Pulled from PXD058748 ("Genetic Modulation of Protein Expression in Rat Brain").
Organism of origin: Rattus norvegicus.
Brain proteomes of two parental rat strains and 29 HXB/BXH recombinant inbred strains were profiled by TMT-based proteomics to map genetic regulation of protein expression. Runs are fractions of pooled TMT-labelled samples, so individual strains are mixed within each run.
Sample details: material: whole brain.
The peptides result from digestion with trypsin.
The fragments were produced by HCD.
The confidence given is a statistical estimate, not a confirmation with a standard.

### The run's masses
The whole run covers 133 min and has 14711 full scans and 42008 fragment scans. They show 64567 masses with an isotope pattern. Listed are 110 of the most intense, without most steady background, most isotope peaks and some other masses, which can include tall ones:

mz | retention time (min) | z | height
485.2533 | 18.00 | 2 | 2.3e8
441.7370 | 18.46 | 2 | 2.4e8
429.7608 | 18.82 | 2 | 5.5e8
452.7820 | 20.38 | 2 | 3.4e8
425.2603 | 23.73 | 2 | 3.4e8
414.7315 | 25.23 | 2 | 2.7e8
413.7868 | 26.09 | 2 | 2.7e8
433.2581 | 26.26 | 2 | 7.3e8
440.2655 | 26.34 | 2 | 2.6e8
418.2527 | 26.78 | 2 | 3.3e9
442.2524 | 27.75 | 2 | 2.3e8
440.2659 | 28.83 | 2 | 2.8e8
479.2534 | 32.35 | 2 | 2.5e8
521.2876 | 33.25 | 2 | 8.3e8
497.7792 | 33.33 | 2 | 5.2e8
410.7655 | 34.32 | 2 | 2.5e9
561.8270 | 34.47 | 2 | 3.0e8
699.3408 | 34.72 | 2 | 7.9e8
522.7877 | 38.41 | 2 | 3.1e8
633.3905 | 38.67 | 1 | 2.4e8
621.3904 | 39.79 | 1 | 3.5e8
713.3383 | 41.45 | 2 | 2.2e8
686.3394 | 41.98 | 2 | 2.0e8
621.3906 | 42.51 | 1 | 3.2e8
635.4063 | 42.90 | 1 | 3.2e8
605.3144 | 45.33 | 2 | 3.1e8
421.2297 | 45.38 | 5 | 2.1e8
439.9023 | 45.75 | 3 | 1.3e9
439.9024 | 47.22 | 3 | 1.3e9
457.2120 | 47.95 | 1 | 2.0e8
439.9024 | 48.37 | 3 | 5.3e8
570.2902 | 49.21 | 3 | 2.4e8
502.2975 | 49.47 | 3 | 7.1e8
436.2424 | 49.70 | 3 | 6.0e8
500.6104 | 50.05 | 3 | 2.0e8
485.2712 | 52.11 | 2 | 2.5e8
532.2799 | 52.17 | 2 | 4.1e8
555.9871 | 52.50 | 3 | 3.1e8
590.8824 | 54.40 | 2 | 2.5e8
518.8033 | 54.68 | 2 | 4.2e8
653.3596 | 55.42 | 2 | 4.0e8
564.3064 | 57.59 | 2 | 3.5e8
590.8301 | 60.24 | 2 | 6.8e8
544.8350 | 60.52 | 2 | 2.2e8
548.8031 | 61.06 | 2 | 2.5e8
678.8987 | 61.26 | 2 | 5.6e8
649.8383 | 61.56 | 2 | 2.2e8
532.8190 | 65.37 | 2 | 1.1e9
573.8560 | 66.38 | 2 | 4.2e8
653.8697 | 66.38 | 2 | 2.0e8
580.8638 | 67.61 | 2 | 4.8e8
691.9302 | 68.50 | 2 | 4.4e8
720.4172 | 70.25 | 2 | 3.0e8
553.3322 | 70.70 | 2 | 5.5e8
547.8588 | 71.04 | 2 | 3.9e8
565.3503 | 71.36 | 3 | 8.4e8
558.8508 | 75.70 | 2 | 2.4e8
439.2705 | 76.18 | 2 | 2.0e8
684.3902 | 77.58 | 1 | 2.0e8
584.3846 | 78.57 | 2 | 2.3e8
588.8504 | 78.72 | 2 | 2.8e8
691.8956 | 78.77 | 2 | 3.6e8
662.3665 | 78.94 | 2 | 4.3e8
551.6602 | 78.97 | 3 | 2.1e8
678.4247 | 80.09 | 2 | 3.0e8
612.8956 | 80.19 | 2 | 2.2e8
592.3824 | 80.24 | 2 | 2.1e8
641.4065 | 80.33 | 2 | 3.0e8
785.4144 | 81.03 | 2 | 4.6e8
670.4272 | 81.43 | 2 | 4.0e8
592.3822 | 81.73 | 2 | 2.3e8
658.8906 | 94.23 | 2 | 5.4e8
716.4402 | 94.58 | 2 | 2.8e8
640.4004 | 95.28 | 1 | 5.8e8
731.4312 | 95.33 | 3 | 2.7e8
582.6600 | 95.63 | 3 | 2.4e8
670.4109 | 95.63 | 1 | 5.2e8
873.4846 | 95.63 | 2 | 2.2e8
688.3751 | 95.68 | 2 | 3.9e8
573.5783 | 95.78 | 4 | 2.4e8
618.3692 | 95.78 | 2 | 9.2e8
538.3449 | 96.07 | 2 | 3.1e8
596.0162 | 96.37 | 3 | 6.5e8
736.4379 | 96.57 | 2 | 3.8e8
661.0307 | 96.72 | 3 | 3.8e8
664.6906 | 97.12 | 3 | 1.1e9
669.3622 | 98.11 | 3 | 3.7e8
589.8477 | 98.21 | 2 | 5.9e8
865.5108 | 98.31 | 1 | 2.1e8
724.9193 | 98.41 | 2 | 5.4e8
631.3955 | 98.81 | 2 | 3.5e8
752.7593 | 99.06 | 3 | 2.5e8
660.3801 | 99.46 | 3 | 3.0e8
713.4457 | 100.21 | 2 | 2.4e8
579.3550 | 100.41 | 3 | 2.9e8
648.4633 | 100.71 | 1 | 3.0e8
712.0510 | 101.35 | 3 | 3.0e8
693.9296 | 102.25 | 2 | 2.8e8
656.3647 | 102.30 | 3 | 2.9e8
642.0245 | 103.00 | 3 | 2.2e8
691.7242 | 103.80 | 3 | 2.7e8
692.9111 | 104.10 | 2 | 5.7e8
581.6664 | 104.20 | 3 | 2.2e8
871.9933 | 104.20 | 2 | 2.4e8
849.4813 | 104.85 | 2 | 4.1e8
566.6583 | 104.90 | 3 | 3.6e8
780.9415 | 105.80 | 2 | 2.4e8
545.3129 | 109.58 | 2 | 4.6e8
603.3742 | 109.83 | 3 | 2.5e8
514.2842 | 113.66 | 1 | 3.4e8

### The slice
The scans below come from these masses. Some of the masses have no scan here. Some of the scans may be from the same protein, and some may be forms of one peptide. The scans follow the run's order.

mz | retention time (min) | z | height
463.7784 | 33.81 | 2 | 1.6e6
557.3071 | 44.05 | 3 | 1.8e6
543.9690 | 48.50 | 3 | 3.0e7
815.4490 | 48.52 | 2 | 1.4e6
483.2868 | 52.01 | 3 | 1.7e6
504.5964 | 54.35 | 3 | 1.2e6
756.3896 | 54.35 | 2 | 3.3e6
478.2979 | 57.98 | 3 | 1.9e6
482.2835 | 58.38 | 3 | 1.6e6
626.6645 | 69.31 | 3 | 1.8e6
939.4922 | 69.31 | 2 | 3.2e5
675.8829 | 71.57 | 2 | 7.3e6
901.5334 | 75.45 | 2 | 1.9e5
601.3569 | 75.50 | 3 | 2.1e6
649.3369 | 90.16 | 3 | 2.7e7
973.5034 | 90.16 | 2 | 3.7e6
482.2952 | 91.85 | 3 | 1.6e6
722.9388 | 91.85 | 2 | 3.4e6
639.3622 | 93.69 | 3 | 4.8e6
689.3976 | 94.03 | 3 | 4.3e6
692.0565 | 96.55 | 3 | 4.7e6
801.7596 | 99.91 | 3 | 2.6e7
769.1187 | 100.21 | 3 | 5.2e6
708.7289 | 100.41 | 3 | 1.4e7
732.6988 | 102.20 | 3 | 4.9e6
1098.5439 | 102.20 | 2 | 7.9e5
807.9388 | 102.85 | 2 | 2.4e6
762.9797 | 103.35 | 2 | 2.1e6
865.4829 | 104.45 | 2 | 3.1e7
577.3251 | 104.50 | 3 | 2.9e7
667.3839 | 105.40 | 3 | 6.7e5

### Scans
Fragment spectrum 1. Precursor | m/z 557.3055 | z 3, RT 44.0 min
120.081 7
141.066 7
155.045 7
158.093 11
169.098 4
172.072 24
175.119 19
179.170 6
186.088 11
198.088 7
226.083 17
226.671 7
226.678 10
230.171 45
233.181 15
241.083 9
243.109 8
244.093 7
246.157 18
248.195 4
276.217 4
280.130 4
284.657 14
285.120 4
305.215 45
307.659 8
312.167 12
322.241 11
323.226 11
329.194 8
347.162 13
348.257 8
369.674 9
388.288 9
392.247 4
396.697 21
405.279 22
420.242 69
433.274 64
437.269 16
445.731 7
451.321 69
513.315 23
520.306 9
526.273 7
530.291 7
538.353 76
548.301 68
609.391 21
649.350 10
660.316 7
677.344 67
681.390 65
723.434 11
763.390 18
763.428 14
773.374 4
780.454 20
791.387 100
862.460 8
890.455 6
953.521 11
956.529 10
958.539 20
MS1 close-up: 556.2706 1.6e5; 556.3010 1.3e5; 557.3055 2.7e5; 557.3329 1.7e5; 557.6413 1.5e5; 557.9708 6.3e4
Sequence: (+304.21)-DQENVGNASK(+304.21), 0.99
From: Intersectin 2 (Itsn2, A0A8I6A8K6)
Assignments: 158.093 (NA-CO internal), 172.072 (GN internal), 186.088 (NA internal), 226.083 (EN-H2O internal), 243.109 (GNA internal), 244.093 (EN internal), 305.215 (intact tag), 392.247 (a1), 420.242 (b1), 451.321 (y1), 520.306 (a2), 530.291 (b2-H2O), 538.353 (y2), 548.301 (b2), 609.391 (y3), 649.350 (a3), 660.316 (b3-NH3), 677.344 (b3), 723.434 (y4), 763.390 (a4), 763.428 (y5-NH3), 773.374 (b4-H2O), 780.454 (y5), 791.387 (b4), 862.460 (a5), 890.455 (b5)

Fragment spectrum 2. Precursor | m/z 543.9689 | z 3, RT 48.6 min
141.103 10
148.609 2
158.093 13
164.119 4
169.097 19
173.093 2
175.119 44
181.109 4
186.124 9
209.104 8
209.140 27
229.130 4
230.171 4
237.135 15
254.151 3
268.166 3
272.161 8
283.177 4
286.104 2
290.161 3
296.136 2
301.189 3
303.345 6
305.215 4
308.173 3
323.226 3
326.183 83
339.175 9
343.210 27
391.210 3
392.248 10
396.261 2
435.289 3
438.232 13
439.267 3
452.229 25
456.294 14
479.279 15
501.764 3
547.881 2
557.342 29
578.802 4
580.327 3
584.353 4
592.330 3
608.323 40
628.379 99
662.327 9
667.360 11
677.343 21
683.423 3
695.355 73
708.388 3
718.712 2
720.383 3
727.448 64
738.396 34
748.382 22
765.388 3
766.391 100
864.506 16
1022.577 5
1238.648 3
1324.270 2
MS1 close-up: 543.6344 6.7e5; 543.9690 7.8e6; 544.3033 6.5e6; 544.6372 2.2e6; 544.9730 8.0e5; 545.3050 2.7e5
Sequence: (+304.21)-SSESAHVATLPAR, 0.99
From: Spectrin beta chain, non-erythrocytic 2 (Sptbn2, Q9QWN8)
Assignments: 141.103 (PA-CO internal), 158.093 (y1-NH3), 169.097 (PA internal), 173.093 (AT internal), 175.119 (y1), 181.109 (AH-CO internal), 209.104 (AH internal), 209.140 (HV-CO internal), 229.130 (y2-NH3), 237.135 (HV internal), 254.151 (VAT-H2O internal), 272.161 (VAT internal), 296.136 (SAH internal), 305.215 (intact tag), 308.173 (AHV internal), 326.183 (y3-NH3), 343.210 (y3), 392.248 (b1), 439.267 (y4-NH3), 452.229 (b6++), 456.294 (y4), 479.279 (b2), 501.764 (b7++), 557.342 (y5), 578.802 (b9-H2O++), 580.327 (a3), 608.323 (b3), 628.379 (y6), 667.360 (a4), 677.343 (b4-H2O), 695.355 (b4), 727.448 (y7), 738.396 (a5), 748.382 (b5-H2O), 766.391 (b5), 864.506 (y8), 1022.577 (y10), 1238.648 (y12)

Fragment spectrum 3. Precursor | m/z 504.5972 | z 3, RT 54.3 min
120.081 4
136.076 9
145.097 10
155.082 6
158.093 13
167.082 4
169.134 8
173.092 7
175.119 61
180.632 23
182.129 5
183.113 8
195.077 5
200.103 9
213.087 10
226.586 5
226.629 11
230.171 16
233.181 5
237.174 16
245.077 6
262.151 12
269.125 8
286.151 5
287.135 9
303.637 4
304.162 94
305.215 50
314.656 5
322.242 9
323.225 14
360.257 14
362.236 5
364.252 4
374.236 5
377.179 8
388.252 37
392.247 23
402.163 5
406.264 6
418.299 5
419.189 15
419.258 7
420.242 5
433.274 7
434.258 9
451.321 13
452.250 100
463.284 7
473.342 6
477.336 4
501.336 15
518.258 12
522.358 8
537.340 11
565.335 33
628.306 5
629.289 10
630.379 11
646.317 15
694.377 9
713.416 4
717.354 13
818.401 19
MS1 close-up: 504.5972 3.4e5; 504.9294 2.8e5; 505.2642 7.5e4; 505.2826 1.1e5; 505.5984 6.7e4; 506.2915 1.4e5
Sequence: (+304.21)-M(+15.99)IETAQVDER, 0.99
From: Ras-related protein Rab-21 (Rab21, Q6AXT5)
Assignments: 145.097 (TA-CO internal), 155.082 (TA-H2O internal), 158.093 (y1-NH3), 173.092 (TA internal), 175.119 (y1), 200.103 (AQ internal), 245.077 (DE internal), 286.151 (y2-H2O), 287.135 (y2-NH3), 304.162 (y2), 305.215 (intact tag), 314.656 (y5-H2O++), 402.163 (y3-NH3), 419.189 (y3), 452.250 (b1), 501.336 (b2-CH4SO), 518.258 (y4), 537.340 (a2), 565.335 (b2), 628.306 (y5-H2O), 629.289 (y5-NH3), 630.379 (b3-CH4SO), 646.317 (y5), 694.377 (b3), 717.354 (y6), 818.401 (y7)

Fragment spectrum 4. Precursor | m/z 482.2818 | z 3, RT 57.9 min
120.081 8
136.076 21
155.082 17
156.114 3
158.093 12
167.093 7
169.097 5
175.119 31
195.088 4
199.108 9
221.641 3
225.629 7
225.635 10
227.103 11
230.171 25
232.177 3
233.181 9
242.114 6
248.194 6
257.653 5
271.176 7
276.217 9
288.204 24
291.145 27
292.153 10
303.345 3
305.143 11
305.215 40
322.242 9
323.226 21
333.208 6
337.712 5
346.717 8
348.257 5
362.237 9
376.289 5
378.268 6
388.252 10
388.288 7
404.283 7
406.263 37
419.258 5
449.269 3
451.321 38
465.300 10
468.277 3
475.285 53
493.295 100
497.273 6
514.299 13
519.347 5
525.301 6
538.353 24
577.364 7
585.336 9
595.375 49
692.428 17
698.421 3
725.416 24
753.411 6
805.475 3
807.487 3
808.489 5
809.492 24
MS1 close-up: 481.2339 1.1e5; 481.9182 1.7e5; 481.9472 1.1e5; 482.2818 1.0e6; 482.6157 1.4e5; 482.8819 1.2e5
Sequence: (+304.21)-TSPYPGSK(+304.21), 0.99
From: ADP-ribose pyrophosphatase, mitochondrial (Nudt9, Q5XIG0)
Assignments: 136.076 (Y immonium), 155.082 (PG internal), 242.114 (PGS internal), 305.215 (intact tag), 337.712 (y4-H2O++), 346.717 (y4++), 378.268 (a1), 406.263 (b1), 451.321 (y1), 465.300 (a2), 475.285 (b2-H2O), 493.295 (b2), 538.353 (y2), 577.364 (y3-H2O), 595.375 (y3), 692.428 (y4), 725.416 (a4), 753.411 (b4)

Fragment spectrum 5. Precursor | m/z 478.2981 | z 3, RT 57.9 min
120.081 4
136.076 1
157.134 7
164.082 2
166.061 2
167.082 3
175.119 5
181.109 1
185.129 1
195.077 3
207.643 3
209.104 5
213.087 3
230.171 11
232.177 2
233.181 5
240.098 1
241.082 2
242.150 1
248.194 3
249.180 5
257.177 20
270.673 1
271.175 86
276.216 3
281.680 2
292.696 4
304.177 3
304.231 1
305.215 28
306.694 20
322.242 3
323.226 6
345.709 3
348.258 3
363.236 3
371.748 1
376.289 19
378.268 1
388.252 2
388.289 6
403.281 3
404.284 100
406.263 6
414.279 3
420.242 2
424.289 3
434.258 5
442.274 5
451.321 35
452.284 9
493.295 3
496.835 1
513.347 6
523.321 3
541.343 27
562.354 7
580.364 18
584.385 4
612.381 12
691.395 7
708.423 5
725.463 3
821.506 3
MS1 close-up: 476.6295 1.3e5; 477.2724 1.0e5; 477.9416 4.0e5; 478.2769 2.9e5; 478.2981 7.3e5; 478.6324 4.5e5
Sequence: (+304.21)-VHALQEK(+304.21), 0.99
From: Vacuolar protein sorting-associated protein 11 homolog (Vps11, D3ZTB4)
Assignments: 157.134 (AL-CO internal), 181.109 (HA-CO internal), 185.129 (AL internal), 209.104 (HA internal), 242.150 (LQ internal), 271.175 (b2++), 281.680 (y2-H2O++), 305.215 (intact tag), 306.694 (b3++), 345.709 (y3-H2O++), 363.236 (b4++), 376.289 (a1), 404.284 (b1), 451.321 (y1), 513.347 (a2), 541.343 (b2), 562.354 (y2-H2O), 580.364 (y2), 584.385 (a3), 612.381 (b3), 691.395 (y3-NH3), 708.423 (y3), 725.463 (b4), 821.506 (y4)

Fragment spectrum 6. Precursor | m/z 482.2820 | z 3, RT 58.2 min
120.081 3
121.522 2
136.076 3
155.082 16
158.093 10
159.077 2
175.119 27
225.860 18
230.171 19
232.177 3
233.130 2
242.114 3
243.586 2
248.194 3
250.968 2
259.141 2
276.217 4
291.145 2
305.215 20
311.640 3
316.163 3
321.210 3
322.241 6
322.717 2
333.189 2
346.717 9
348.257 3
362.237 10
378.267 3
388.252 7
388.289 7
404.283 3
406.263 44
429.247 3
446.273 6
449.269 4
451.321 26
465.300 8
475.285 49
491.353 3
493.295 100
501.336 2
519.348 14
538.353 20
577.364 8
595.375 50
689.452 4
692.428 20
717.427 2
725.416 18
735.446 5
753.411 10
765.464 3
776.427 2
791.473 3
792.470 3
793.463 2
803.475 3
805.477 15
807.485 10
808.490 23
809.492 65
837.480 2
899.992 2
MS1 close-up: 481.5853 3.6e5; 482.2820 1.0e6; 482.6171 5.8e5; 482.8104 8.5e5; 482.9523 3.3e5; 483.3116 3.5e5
The same precursor as scan 4 and at about the same time. Shared peaks include that scan's b1, b2, b4, y1, y2, y3, y4 and y4++.
Sequence: (+304.21)-TSPYPGSK(+304.21), 0.99
From: ADP-ribose pyrophosphatase, mitochondrial (Nudt9, Q5XIG0)
Assignments: 136.076 (Y immonium), 155.082 (PG internal), 242.114 (PGS internal), 305.215 (intact tag), 346.717 (y4++), 378.267 (a1), 406.263 (b1), 451.321 (y1), 465.300 (a2), 475.285 (b2-H2O), 493.295 (b2), 538.353 (y2), 577.364 (y3-H2O), 595.375 (y3), 692.428 (y4), 725.416 (a4), 753.411 (b4), 837.480 (y5-H2O)

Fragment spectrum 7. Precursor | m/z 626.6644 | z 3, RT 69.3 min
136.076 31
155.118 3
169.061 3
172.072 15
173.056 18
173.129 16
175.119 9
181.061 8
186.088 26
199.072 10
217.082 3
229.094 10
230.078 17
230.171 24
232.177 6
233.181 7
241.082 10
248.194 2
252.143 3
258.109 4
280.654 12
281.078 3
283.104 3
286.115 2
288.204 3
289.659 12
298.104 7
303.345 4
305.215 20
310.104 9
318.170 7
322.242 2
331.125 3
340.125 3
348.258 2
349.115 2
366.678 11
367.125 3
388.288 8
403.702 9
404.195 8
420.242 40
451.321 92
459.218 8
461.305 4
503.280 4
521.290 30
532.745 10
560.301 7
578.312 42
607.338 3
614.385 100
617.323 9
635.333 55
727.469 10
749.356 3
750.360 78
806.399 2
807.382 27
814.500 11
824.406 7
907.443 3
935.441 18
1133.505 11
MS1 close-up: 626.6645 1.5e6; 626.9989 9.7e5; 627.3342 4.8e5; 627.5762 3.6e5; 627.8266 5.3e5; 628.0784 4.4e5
Sequence: (+304.21)-DTGGDGQESLYK(+304.21), 0.99
From: RAB GTPase activating protein 1-like (Rabgap1l, A0A8I6AXS5)
Assignments: 136.076 (Y immonium), 173.056 (GD internal), 186.088 (GQ internal), 199.072 (ES-H2O internal), 217.082 (ES internal), 230.078 (GGD internal), 258.109 (QE internal), 305.215 (intact tag), 331.125 (TGGD internal), 420.242 (b1), 451.321 (y1), 503.280 (b2-H2O), 521.290 (b2), 560.301 (b3-H2O), 578.312 (b3), 607.338 (a4), 614.385 (y2), 617.323 (b4-H2O), 635.333 (b4), 727.469 (y3), 750.360 (b5), 807.382 (b6), 814.500 (y4), 907.443 (a7), 935.441 (b7), 1133.505 (b9-H2O)

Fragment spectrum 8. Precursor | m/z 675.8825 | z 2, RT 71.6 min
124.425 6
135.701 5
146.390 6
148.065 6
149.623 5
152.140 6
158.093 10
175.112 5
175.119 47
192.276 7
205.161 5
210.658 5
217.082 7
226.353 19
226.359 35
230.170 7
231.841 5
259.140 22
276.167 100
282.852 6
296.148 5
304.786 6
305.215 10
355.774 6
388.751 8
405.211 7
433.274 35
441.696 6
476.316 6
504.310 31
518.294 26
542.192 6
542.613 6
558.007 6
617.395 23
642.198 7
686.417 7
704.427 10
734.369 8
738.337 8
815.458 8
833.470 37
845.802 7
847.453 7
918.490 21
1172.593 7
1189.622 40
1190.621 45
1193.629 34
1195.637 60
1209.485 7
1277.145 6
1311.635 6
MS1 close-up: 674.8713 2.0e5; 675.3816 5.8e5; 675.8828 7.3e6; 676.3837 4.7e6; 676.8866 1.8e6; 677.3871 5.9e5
Sequence: (+304.21)-QALSEIETR, 0.99
From: Syntaxin-1A (Stx1a, P32851)
Assignments: 158.093 (y1-NH3), 175.119 (y1), 217.082 (SE internal), 259.140 (y2-NH3), 276.167 (y2), 305.215 (intact tag), 405.211 (y3), 433.274 (b1), 476.316 (a2), 504.310 (b2), 518.294 (y4), 617.395 (b3), 686.417 (b4-H2O), 704.427 (b4), 734.369 (y6), 815.458 (b5-H2O), 833.470 (b5), 847.453 (y7), 918.490 (y8)

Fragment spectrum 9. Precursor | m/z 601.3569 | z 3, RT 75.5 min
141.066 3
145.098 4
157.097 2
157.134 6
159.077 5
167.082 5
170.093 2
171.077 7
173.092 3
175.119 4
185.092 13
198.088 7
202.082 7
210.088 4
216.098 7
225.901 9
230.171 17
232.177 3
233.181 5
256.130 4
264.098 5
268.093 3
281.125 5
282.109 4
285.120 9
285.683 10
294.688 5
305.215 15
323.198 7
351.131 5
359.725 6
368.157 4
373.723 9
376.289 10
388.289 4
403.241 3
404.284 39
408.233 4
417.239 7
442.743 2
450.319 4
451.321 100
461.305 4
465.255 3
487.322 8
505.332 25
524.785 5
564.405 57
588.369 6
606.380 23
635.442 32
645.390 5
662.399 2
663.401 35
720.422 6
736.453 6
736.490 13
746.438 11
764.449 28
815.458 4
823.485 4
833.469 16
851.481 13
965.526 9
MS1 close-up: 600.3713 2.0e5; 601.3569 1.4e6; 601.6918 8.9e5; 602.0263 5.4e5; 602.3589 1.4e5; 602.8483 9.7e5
Sequence: (+304.21)-VTTGTSNTTAIK(+304.21), 0.99
From: Retinoblastoma-binding protein 5 (Rbbp5, A6IC52)
Assignments: 141.066 (TG-H2O internal), 145.098 (TA-CO internal), 159.077 (TG internal), 173.092 (TA internal), 198.088 (NT-H2O internal), 202.082 (SN internal), 216.098 (NT internal), 305.215 (intact tag), 376.289 (a1), 404.284 (b1), 451.321 (y1), 487.322 (b2-H2O), 505.332 (b2), 564.405 (y2), 588.369 (b3-H2O), 606.380 (b3), 635.442 (y3), 645.390 (b4-H2O), 663.401 (b4), 736.453 (a5), 736.490 (y4), 746.438 (b5-H2O), 764.449 (b5), 823.485 (a6), 833.469 (b6-H2O), 851.481 (b6), 965.526 (b7)

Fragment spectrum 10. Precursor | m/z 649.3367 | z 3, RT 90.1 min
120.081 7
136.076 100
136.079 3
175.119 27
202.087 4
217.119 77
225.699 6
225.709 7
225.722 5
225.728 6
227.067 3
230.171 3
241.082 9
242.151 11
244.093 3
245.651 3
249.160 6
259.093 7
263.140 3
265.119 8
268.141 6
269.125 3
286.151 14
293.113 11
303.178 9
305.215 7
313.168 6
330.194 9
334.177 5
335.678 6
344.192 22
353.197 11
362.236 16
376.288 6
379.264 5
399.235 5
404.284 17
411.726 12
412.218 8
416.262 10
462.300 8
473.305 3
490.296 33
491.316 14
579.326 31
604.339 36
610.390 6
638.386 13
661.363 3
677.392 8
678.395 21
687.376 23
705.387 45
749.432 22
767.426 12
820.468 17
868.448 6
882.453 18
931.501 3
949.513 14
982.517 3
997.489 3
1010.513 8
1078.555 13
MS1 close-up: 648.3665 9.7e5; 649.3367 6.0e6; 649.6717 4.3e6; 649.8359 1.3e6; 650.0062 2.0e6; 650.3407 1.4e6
Sequence: (+304.21)-GQNTYEEAAVYIQR, 0.99
From: Guanine nucleotide-binding protein G(z) subunit alpha (Gnaz, P19627)
Assignments: 136.076 (Y immonium), 175.119 (y1), 241.082 (EE-H2O internal), 242.151 (IQ internal), 259.093 (EE internal), 263.140 (VY internal), 265.119 (TY internal), 286.151 (y2-NH3), 293.113 (YE internal), 303.178 (y2), 305.215 (intact tag), 334.177 (AVY internal), 362.236 (b1), 399.235 (y3-NH3), 416.262 (y3), 462.300 (a2), 490.296 (b2), 579.326 (y4), 604.339 (b3), 661.363 (y5-NH3), 677.392 (a4), 678.395 (y5), 687.376 (b4-H2O), 705.387 (b4), 749.432 (y6), 820.468 (y7), 868.448 (b5), 931.501 (y8-H2O), 949.513 (y8), 997.489 (b6), 1078.555 (y9)

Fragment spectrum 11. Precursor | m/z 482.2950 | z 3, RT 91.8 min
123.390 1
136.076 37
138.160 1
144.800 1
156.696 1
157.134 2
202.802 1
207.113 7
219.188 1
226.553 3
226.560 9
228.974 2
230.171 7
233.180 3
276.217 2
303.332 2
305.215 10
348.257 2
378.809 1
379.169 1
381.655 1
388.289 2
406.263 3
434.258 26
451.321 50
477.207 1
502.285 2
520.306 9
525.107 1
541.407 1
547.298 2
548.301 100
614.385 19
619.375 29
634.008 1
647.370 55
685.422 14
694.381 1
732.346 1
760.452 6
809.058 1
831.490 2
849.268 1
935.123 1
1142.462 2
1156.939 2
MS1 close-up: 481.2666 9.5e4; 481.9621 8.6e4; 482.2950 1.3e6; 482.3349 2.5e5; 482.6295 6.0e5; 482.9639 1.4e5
Sequence: (+304.21)-ENVLAYK(+304.21), 0.98
From: Ubiquitin carboxyl-terminal hydrolase 46 (Usp46, F1M625)
Assignments: 136.076 (Y immonium), 305.215 (intact tag), 406.263 (a1), 434.258 (b1), 451.321 (y1), 520.306 (a2), 548.301 (b2), 614.385 (y2), 619.375 (a3), 647.370 (b3), 685.422 (y3), 760.452 (b4), 831.490 (b5)

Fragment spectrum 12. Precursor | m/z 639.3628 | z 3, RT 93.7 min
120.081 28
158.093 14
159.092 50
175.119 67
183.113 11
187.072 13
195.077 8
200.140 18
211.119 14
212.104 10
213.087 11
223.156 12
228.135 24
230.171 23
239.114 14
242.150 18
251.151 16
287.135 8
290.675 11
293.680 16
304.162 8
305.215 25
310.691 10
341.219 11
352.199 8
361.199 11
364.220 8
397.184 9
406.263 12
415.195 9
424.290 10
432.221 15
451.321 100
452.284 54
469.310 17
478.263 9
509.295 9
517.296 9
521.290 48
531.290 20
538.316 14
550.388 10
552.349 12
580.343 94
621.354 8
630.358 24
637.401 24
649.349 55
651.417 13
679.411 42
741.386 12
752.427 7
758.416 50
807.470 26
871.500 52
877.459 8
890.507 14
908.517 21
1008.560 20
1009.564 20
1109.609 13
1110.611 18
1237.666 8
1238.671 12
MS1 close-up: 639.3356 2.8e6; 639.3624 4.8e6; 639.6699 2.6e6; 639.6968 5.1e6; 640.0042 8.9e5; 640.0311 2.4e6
Sequence: (+304.21)-FQVQTHLQVVQER, 0.99
From: Amyloid beta precursor like protein 1 (Aplp1, A6J9X4)
Assignments: 120.081 (F immonium), 158.093 (y1-NH3), 175.119 (y1), 200.140 (QV-CO internal), 211.119 (TH-CO internal), 223.156 (HL-CO internal), 228.135 (QV internal), 239.114 (TH internal), 242.150 (LQ internal), 251.151 (HL internal), 287.135 (y2-NH3), 304.162 (y2), 305.215 (intact tag), 341.219 (LQV internal), 352.199 (THL internal), 415.195 (y3-NH3), 424.290 (a1), 432.221 (y3), 452.284 (b1), 531.290 (y4), 552.349 (a2), 580.343 (b2), 630.358 (y5), 651.417 (a3), 679.411 (b3), 741.386 (y6-NH3), 758.416 (y6), 807.470 (b4), 871.500 (y7), 890.507 (b5-H2O), 908.517 (b5), 1008.560 (y8), 1009.564 (y8 M+1), 1109.609 (y9), 1237.666 (y10)

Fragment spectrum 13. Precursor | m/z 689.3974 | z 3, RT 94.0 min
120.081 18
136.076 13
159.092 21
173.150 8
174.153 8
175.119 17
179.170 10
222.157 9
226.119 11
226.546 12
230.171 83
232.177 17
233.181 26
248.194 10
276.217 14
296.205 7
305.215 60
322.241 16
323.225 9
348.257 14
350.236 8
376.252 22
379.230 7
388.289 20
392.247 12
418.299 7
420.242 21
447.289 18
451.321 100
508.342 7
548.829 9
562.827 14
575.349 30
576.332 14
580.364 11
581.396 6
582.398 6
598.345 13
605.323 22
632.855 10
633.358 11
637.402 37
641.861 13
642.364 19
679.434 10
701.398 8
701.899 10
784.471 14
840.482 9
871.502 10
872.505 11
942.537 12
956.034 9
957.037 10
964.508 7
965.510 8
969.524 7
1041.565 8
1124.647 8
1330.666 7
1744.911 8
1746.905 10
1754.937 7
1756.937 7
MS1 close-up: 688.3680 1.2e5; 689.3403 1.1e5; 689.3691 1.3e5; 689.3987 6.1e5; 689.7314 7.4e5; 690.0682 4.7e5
Sequence: (+304.21)-K(+304.21)EEEASFWK(+304.21), 0.99
From: Similar to human chromosome 1 open reading frame 198 (C19h1orf198, D3ZY47)
Assignments: 120.081 (F immonium), 159.092 (W immonium), 305.215 (intact tag), 451.321 (y1), 562.827 (b4++), 598.345 (b5++), 632.855 (b6-H2O++), 633.358 (b6-H2O++ M+1), 637.402 (y2), 641.861 (b6++), 642.364 (b6++ M+1), 784.471 (y3), 871.502 (y4), 872.505 (y4 M+1), 942.537 (y5), 1124.647 (b4)

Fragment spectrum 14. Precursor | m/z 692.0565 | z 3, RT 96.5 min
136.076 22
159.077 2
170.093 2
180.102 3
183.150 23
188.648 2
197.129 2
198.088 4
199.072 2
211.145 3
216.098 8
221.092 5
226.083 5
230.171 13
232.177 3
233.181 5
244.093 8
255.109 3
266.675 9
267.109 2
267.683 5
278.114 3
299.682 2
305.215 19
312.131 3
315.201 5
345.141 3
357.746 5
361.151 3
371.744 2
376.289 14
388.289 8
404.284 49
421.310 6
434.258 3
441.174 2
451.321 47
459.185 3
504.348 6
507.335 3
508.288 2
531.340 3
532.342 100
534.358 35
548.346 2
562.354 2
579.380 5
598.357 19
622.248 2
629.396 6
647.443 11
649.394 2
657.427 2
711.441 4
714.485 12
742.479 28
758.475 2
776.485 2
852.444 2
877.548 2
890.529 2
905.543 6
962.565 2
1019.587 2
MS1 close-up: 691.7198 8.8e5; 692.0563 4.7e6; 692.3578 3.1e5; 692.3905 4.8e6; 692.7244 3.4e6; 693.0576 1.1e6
Sequence: (+304.21)-VQPIYGGTNEIM(+15.99)K(+304.21), 0.99
From: Long-chain specific acyl-CoA dehydrogenase, mitochondrial (Acadl, P15650)
Assignments: 136.076 (Y immonium), 159.077 (GT internal), 183.150 (PI-CO internal), 198.088 (TN-H2O internal), 211.145 (PI internal), 216.098 (TN internal), 221.092 (YG internal), 226.083 (NE-H2O internal), 244.093 (NE internal), 267.683 (y2-CH4SO++), 278.114 (YGG internal), 299.682 (y2++), 305.215 (intact tag), 345.141 (TNE internal), 376.289 (a1), 404.284 (b1), 451.321 (y1), 504.348 (a2), 532.342 (b2), 534.358 (y2-CH4SO), 598.357 (y2), 629.396 (b3), 647.443 (y3-CH4SO), 711.441 (y3), 714.485 (a4), 742.479 (b4), 776.485 (y4-CH4SO), 877.548 (a5), 890.529 (y5-CH4SO), 905.543 (b5), 962.565 (b6), 1019.587 (b7)

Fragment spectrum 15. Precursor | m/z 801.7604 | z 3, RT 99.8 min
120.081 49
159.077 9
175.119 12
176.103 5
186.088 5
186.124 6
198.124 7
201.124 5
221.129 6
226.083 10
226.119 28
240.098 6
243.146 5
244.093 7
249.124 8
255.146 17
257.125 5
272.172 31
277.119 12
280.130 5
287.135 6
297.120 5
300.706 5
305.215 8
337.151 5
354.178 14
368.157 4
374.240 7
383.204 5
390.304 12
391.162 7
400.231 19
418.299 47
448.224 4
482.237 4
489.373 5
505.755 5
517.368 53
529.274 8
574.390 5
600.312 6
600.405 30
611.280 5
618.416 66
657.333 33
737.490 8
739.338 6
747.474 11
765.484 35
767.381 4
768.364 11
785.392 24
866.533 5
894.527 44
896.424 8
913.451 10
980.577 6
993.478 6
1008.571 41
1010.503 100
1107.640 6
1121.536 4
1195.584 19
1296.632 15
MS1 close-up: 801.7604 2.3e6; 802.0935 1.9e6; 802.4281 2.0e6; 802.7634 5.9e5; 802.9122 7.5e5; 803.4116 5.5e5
Sequence: (+304.21)-LVTFENVTGQPQQGAEQPR, 0.99
From: Protein transport protein Sec31A (Sec31a, Q9Z2Q1)
Assignments: 120.081 (F immonium), 159.077 (TG internal), 175.119 (y1), 186.088 (GQ internal), 198.124 (QP-CO internal), 201.124 (VT internal), 221.129 (TF-CO internal), 226.083 (EN-H2O internal), 226.119 (QP internal), 244.093 (EN internal), 249.124 (TF internal), 255.146 (y2-NH3), 257.125 (QQ internal), 272.172 (y2), 277.119 (FE internal), 287.135 (TGQ internal), 305.215 (intact tag), 354.178 (QPQ internal), 383.204 (y3-NH3), 390.304 (a1), 391.162 (FEN internal), 400.231 (y3), 418.299 (b1), 448.224 (y8-H2O++), 482.237 (QPQQ internal), 489.373 (a2), 505.755 (y9++), 517.368 (b2), 529.274 (y4), 600.312 (y5), 600.405 (b3-H2O), 611.280 (PQQGAE internal), 618.416 (b3), 657.333 (y6), 737.490 (a4), 747.474 (b4-H2O), 765.484 (b4), 767.381 (y7-H2O), 768.364 (y7-NH3), 785.392 (y7), 866.533 (a5), 894.527 (b5), 896.424 (y8-NH3), 913.451 (y8), 980.577 (a6), 1008.571 (b6), 1010.503 (y9), 1107.640 (b7), 1121.536 (y10-NH3), 1195.584 (y11), 1296.632 (y12)

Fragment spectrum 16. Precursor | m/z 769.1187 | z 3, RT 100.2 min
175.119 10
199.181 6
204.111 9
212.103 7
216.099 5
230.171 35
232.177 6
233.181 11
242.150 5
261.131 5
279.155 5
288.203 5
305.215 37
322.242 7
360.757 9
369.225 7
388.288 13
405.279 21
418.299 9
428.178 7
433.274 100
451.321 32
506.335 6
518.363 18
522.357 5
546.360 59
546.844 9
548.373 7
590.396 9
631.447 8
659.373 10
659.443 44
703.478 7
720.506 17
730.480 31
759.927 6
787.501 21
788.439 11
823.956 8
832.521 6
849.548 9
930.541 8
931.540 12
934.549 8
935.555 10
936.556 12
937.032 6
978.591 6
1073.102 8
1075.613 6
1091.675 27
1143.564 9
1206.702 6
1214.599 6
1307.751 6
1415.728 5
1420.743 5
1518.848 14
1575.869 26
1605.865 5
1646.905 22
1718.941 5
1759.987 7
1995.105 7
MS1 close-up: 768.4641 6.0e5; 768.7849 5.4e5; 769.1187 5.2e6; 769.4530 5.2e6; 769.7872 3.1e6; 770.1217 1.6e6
Sequence: (+304.21)-QLLAGPNTDLEELRK(+304.21), 0.99
From: TBC1 domain family, member 22a (Tbc1d22a, A0A8I5ZPV1)
Assignments: 212.103 (PN internal), 216.099 (NT internal), 242.150 (LAG internal), 305.215 (intact tag), 360.757 (y3++), 405.279 (a1), 428.178 (PNTD internal), 433.274 (b1), 451.321 (y1), 518.363 (a2), 546.360 (b2), 590.396 (y2-NH3), 631.447 (a3), 659.443 (b3), 703.478 (y3-NH3), 720.506 (y3), 730.480 (b4), 759.927 (y10++), 787.501 (b5), 788.439 (y11++), 823.956 (y12++), 832.521 (y4-NH3), 849.548 (y4), 978.591 (y5), 1091.675 (y6), 1206.702 (y7), 1307.751 (y8), 1518.848 (y10), 1575.869 (y11), 1646.905 (y12), 1759.987 (y13)

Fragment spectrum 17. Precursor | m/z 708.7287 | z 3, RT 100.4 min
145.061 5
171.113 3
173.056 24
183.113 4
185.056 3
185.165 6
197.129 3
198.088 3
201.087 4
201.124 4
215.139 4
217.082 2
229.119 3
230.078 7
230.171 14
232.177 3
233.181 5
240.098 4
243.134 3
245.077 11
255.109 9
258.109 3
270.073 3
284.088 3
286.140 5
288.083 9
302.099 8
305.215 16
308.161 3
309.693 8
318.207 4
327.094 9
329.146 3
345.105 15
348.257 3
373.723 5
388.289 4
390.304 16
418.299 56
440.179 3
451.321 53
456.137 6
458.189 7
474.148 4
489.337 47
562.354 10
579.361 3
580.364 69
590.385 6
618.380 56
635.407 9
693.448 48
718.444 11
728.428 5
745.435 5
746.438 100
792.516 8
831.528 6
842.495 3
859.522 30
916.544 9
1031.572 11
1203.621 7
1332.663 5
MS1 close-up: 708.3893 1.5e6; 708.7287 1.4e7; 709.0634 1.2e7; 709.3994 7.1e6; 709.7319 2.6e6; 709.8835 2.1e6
Sequence: (+304.21)-IAEQLGDGDEVIEK(+304.21), 0.99
From: Phosphomannomutase (Pmm1, A6HT35)
Assignments: 145.061 (GD-CO internal), 171.113 (LG internal), 173.056 (GD internal), 201.087 (AE internal), 201.124 (EV-CO internal), 215.139 (IE-CO internal), 217.082 (DE-CO internal), 229.119 (EV internal), 230.078 (GDG internal), 240.098 (EQ-H2O internal), 243.134 (IE internal), 245.077 (DE internal), 258.109 (EQ internal), 284.088 (GDE-H2O internal), 286.140 (LGD internal), 288.083 (DGD internal), 302.099 (GDE internal), 305.215 (intact tag), 329.146 (AEQ internal), 345.105 (GDGD internal), 390.304 (a1), 418.299 (b1), 451.321 (y1), 489.337 (b2), 562.354 (y2-H2O), 580.364 (y2), 590.385 (a3), 618.380 (b3), 693.448 (y3), 718.444 (a4), 728.428 (b4-H2O), 746.438 (b4), 792.516 (y4), 831.528 (a5), 842.495 (b5-NH3), 859.522 (b5), 916.544 (b6), 1031.572 (b7), 1203.621 (b9), 1332.663 (b10)

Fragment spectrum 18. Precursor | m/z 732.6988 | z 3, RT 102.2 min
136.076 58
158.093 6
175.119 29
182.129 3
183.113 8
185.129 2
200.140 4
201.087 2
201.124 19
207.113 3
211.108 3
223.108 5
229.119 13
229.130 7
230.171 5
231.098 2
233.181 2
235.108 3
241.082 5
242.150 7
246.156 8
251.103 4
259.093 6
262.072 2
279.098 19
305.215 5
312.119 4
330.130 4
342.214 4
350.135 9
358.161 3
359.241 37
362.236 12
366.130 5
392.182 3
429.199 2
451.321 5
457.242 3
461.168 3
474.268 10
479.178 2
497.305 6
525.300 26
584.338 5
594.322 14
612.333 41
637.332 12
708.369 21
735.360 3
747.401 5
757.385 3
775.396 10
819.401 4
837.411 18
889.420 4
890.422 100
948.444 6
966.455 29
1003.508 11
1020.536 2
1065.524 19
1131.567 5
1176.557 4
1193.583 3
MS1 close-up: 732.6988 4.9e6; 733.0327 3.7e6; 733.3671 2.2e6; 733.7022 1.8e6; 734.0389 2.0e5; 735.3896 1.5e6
Sequence: (+304.21)-GYSYDLQVEEAYDLAR, 0.99
From: Proteasome subunit beta type-5 (Psmb5, P28075)
Assignments: 136.076 (Y immonium), 158.093 (y1-NH3), 175.119 (y1), 185.129 (LA internal), 201.087 (EA internal), 201.124 (DL-CO internal), 207.113 (AY-CO internal), 223.108 (YS-CO internal), 229.119 (DL internal), 229.130 (y2-NH3), 231.098 (EE-CO internal), 235.108 (AY internal), 241.082 (EE-H2O internal), 242.150 (LQ internal), 246.156 (y2), 251.103 (YS internal), 259.093 (EE internal), 279.098 (YD internal), 305.215 (intact tag), 312.119 (EEA-H2O internal), 330.130 (EEA internal), 342.214 (y3-NH3), 350.135 (AYD internal), 358.161 (VEE internal), 359.241 (y3), 362.236 (b1), 366.130 (SYD internal), 392.182 (YDL internal), 429.199 (VEEA internal), 457.242 (y4-NH3), 474.268 (y4), 479.178 (EAYD internal), 497.305 (a2), 525.300 (b2), 584.338 (a3), 594.322 (b3-H2O), 612.333 (b3), 637.332 (y5), 708.369 (y6), 747.401 (a4), 757.385 (b4-H2O), 775.396 (b4), 819.401 (y7-H2O), 837.411 (y7), 890.422 (b5), 948.444 (y8-H2O), 966.455 (y8), 1003.508 (b6), 1065.524 (y9), 1131.567 (b7), 1176.557 (y10-NH3), 1193.583 (y10)

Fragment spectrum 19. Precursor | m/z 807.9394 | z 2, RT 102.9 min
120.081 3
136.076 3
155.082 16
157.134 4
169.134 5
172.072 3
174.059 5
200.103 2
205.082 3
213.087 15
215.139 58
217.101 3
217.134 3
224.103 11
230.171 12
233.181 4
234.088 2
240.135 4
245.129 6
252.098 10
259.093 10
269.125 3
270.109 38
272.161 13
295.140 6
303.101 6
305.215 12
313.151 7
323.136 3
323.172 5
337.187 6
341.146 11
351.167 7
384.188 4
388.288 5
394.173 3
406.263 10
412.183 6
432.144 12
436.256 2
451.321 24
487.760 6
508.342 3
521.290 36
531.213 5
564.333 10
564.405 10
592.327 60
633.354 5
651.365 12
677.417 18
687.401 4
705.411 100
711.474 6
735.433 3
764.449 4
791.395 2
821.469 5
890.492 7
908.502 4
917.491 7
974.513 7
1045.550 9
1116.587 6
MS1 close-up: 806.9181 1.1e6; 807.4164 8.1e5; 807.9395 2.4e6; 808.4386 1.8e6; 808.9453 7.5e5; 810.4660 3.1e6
Sequence: (+304.21)-TDALPDGAALNGPV, 0.99
From: Protein phosphatase 6, regulatory subunit 2 (Ppp6r2, A0A0G2JV49)
Assignments: 155.082 (GP internal), 172.072 (NG internal), 200.103 (GAA internal), 213.087 (PD internal), 215.139 (y2), 269.125 (NGP internal), 270.109 (PDG internal), 272.161 (y3), 305.215 (intact tag), 341.146 (PDGA internal), 406.263 (b1), 412.183 (PDGAA internal), 521.290 (b2), 564.333 (a3), 592.327 (b3), 677.417 (a4), 687.401 (b4-H2O), 705.411 (b4), 917.491 (b6), 974.513 (b7), 1045.550 (b8), 1116.587 (b9)

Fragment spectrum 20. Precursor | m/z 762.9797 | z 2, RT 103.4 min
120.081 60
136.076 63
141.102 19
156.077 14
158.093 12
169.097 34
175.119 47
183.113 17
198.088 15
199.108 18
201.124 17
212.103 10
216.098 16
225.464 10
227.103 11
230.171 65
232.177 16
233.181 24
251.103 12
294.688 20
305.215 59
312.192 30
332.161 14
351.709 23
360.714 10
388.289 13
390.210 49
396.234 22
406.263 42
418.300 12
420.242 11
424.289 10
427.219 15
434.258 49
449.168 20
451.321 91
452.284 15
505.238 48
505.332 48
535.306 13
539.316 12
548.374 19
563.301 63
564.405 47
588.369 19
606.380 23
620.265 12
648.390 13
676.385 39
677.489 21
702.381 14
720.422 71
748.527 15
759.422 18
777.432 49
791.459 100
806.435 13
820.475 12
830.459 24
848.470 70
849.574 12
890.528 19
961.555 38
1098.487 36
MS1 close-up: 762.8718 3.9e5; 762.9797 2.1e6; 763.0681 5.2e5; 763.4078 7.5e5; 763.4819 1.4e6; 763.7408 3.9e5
Sequence: (+304.21)-EELTAILK(+304.21), 0.99
From: Chromodomain helicase DNA binding protein 2 (Chd2, A0A0G2KA92)
Assignments: 305.215 (intact tag), 406.263 (a1), 434.258 (b1), 451.321 (y1), 535.306 (a2), 563.301 (b2), 564.405 (y2), 648.390 (a3), 676.385 (b3), 677.489 (y3), 748.527 (y4), 759.422 (b4-H2O), 777.432 (b4), 820.475 (a5), 830.459 (b5-H2O), 848.470 (b5), 849.574 (y5), 961.555 (b6)

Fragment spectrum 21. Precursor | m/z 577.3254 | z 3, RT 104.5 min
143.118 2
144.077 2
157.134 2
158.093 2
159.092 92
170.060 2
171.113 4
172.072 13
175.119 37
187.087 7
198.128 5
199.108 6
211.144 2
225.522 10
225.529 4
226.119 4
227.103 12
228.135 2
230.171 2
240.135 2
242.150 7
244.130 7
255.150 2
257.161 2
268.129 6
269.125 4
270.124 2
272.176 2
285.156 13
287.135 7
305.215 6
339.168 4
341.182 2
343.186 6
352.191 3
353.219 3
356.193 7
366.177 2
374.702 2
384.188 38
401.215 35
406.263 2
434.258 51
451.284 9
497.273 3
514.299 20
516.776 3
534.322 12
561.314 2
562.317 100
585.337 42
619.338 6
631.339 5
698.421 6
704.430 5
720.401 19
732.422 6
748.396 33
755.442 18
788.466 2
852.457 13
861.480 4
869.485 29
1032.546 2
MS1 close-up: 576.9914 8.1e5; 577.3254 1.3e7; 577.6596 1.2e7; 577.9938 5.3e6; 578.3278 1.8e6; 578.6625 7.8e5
Sequence: (+304.21)-EQWLNGLALPER, 0.99
From: Spectrin beta chain, non-erythrocytic 2 (Sptbn2, Q9QWN8)
Assignments: 143.118 (GL-CO internal), 144.077 (NG-CO internal), 158.093 (y1-NH3), 159.092 (W immonium), 171.113 (GL internal), 172.072 (NG internal), 175.119 (y1), 199.108 (PE-CO internal), 211.144 (LP internal), 227.103 (PE internal), 228.135 (LN internal), 242.150 (GLA internal), 285.156 (LNG internal), 287.135 (y2-NH3), 305.215 (intact tag), 356.193 (NGLA internal), 384.188 (y3-NH3), 401.215 (y3), 406.263 (a1), 434.258 (b1), 497.273 (y4-NH3), 514.299 (y4), 534.322 (a2), 562.317 (b2), 585.337 (y5), 698.421 (y6), 720.401 (a3), 748.396 (b3), 755.442 (y7), 852.457 (y8-NH3), 861.480 (b4), 869.485 (y8), 1032.546 (b6)

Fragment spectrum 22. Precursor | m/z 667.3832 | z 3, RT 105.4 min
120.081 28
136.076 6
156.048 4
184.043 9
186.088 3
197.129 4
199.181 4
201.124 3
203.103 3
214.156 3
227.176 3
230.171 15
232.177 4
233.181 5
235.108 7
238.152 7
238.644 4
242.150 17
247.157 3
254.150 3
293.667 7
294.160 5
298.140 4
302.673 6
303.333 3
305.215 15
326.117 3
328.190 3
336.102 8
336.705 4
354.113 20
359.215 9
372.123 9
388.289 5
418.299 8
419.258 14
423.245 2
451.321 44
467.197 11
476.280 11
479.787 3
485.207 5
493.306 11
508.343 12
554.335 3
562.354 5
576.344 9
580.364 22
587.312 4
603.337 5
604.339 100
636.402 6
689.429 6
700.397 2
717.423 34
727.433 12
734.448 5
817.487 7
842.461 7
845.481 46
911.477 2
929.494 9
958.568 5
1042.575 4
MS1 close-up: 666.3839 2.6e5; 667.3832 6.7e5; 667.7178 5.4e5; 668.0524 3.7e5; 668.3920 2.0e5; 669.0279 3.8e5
Sequence: (+304.21)-NGQLQILSDFEK(+304.21), 0.99
From: Adhesion G protein-coupled receptor B2 (Adgrb2, D3ZN99)
Assignments: 120.081 (F immonium), 186.088 (GQ internal), 199.181 (IL-CO internal), 201.124 (LS internal), 214.156 (QL-CO internal), 227.176 (IL internal), 242.150 (QL internal), 305.215 (intact tag), 419.258 (b1), 451.321 (y1), 476.280 (b2), 562.354 (y2-H2O), 576.344 (a3), 580.364 (y2), 587.312 (b3-NH3), 604.339 (b3), 689.429 (a4), 700.397 (b4-NH3), 717.423 (b4), 727.433 (y3), 817.487 (a5), 842.461 (y4), 845.481 (b5), 911.477 (y5-H2O), 929.494 (y5), 958.568 (b6), 1042.575 (y6)

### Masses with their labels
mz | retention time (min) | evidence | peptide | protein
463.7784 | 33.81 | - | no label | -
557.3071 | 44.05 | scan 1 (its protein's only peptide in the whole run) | (+304.21)-DQENVGNASK(+304.21) | Itsn2 (rests on one peptide)
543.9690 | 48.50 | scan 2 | (+304.21)-SSESAHVATLPAR | Sptbn2
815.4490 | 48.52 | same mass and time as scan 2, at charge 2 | (+304.21)-SSESAHVATLPAR | Sptbn2
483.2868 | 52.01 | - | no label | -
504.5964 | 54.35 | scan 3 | (+304.21)-M(+15.99)IETAQVDER | Rab21
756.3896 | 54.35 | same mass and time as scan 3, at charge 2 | (+304.21)-M(+15.99)IETAQVDER | Rab21
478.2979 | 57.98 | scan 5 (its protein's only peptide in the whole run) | (+304.21)-VHALQEK(+304.21) | Vps11 (rests on one peptide)
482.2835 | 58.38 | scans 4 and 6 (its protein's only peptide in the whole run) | (+304.21)-TSPYPGSK(+304.21) | Nudt9 (rests on one peptide)
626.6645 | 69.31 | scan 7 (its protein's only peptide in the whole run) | (+304.21)-DTGGDGQESLYK(+304.21) | Rabgap1l (rests on one peptide)
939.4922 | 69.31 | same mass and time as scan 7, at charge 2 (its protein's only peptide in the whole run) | (+304.21)-DTGGDGQESLYK(+304.21) | Rabgap1l (rests on one peptide)
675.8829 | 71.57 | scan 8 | (+304.21)-QALSEIETR | Stx1a
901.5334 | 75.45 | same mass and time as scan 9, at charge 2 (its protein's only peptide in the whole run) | (+304.21)-VTTGTSNTTAIK(+304.21) | Rbbp5 (rests on one peptide)
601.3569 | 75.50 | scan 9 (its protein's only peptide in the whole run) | (+304.21)-VTTGTSNTTAIK(+304.21) | Rbbp5 (rests on one peptide)
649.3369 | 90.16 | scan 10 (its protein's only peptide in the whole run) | (+304.21)-GQNTYEEAAVYIQR | Gnaz (rests on one peptide)
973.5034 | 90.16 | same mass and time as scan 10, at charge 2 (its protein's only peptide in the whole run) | (+304.21)-GQNTYEEAAVYIQR | Gnaz (rests on one peptide)
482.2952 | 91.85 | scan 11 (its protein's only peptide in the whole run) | (+304.21)-ENVLAYK(+304.21) | Usp46 (rests on one peptide)
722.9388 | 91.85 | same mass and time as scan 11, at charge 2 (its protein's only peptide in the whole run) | (+304.21)-ENVLAYK(+304.21) | Usp46 (rests on one peptide)
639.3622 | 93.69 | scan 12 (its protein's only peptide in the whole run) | (+304.21)-FQVQTHLQVVQER | Aplp1 (rests on one peptide)
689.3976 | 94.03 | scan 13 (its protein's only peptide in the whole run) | (+304.21)-K(+304.21)EEEASFWK(+304.21) | C19h1orf198 (rests on one peptide)
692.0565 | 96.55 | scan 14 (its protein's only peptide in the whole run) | (+304.21)-VQPIYGGTNEIM(+15.99)K(+304.21) | Acadl (rests on one peptide)
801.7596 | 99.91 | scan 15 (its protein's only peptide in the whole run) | (+304.21)-LVTFENVTGQPQQGAEQPR | Sec31a (rests on one peptide)
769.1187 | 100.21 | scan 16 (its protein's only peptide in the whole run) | (+304.21)-QLLAGPNTDLEELRK(+304.21) | Tbc1d22a (rests on one peptide)
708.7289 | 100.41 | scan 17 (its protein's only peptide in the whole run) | (+304.21)-IAEQLGDGDEVIEK(+304.21) | Pmm1 (rests on one peptide)
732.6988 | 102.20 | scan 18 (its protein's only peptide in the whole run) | (+304.21)-GYSYDLQVEEAYDLAR | Psmb5 (rests on one peptide)
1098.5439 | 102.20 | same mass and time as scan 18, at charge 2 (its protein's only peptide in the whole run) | (+304.21)-GYSYDLQVEEAYDLAR | Psmb5 (rests on one peptide)
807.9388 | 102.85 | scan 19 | (+304.21)-TDALPDGAALNGPV | Ppp6r2
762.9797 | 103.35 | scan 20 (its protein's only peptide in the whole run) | (+304.21)-EELTAILK(+304.21) | Chd2 (rests on one peptide)
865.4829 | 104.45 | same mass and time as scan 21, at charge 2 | (+304.21)-EQWLNGLALPER | Sptbn2
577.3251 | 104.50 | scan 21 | (+304.21)-EQWLNGLALPER | Sptbn2
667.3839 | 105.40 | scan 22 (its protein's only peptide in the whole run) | (+304.21)-NGQLQILSDFEK(+304.21) | Adgrb2 (rests on one peptide)

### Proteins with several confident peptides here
- Scans 2 and 21: 2 peptides of Spectrin beta chain, non-erythrocytic 2 (Sptbn2, Q9QWN8). These scans cover residues 872-883 and 2199-2211 of its 2388 residues.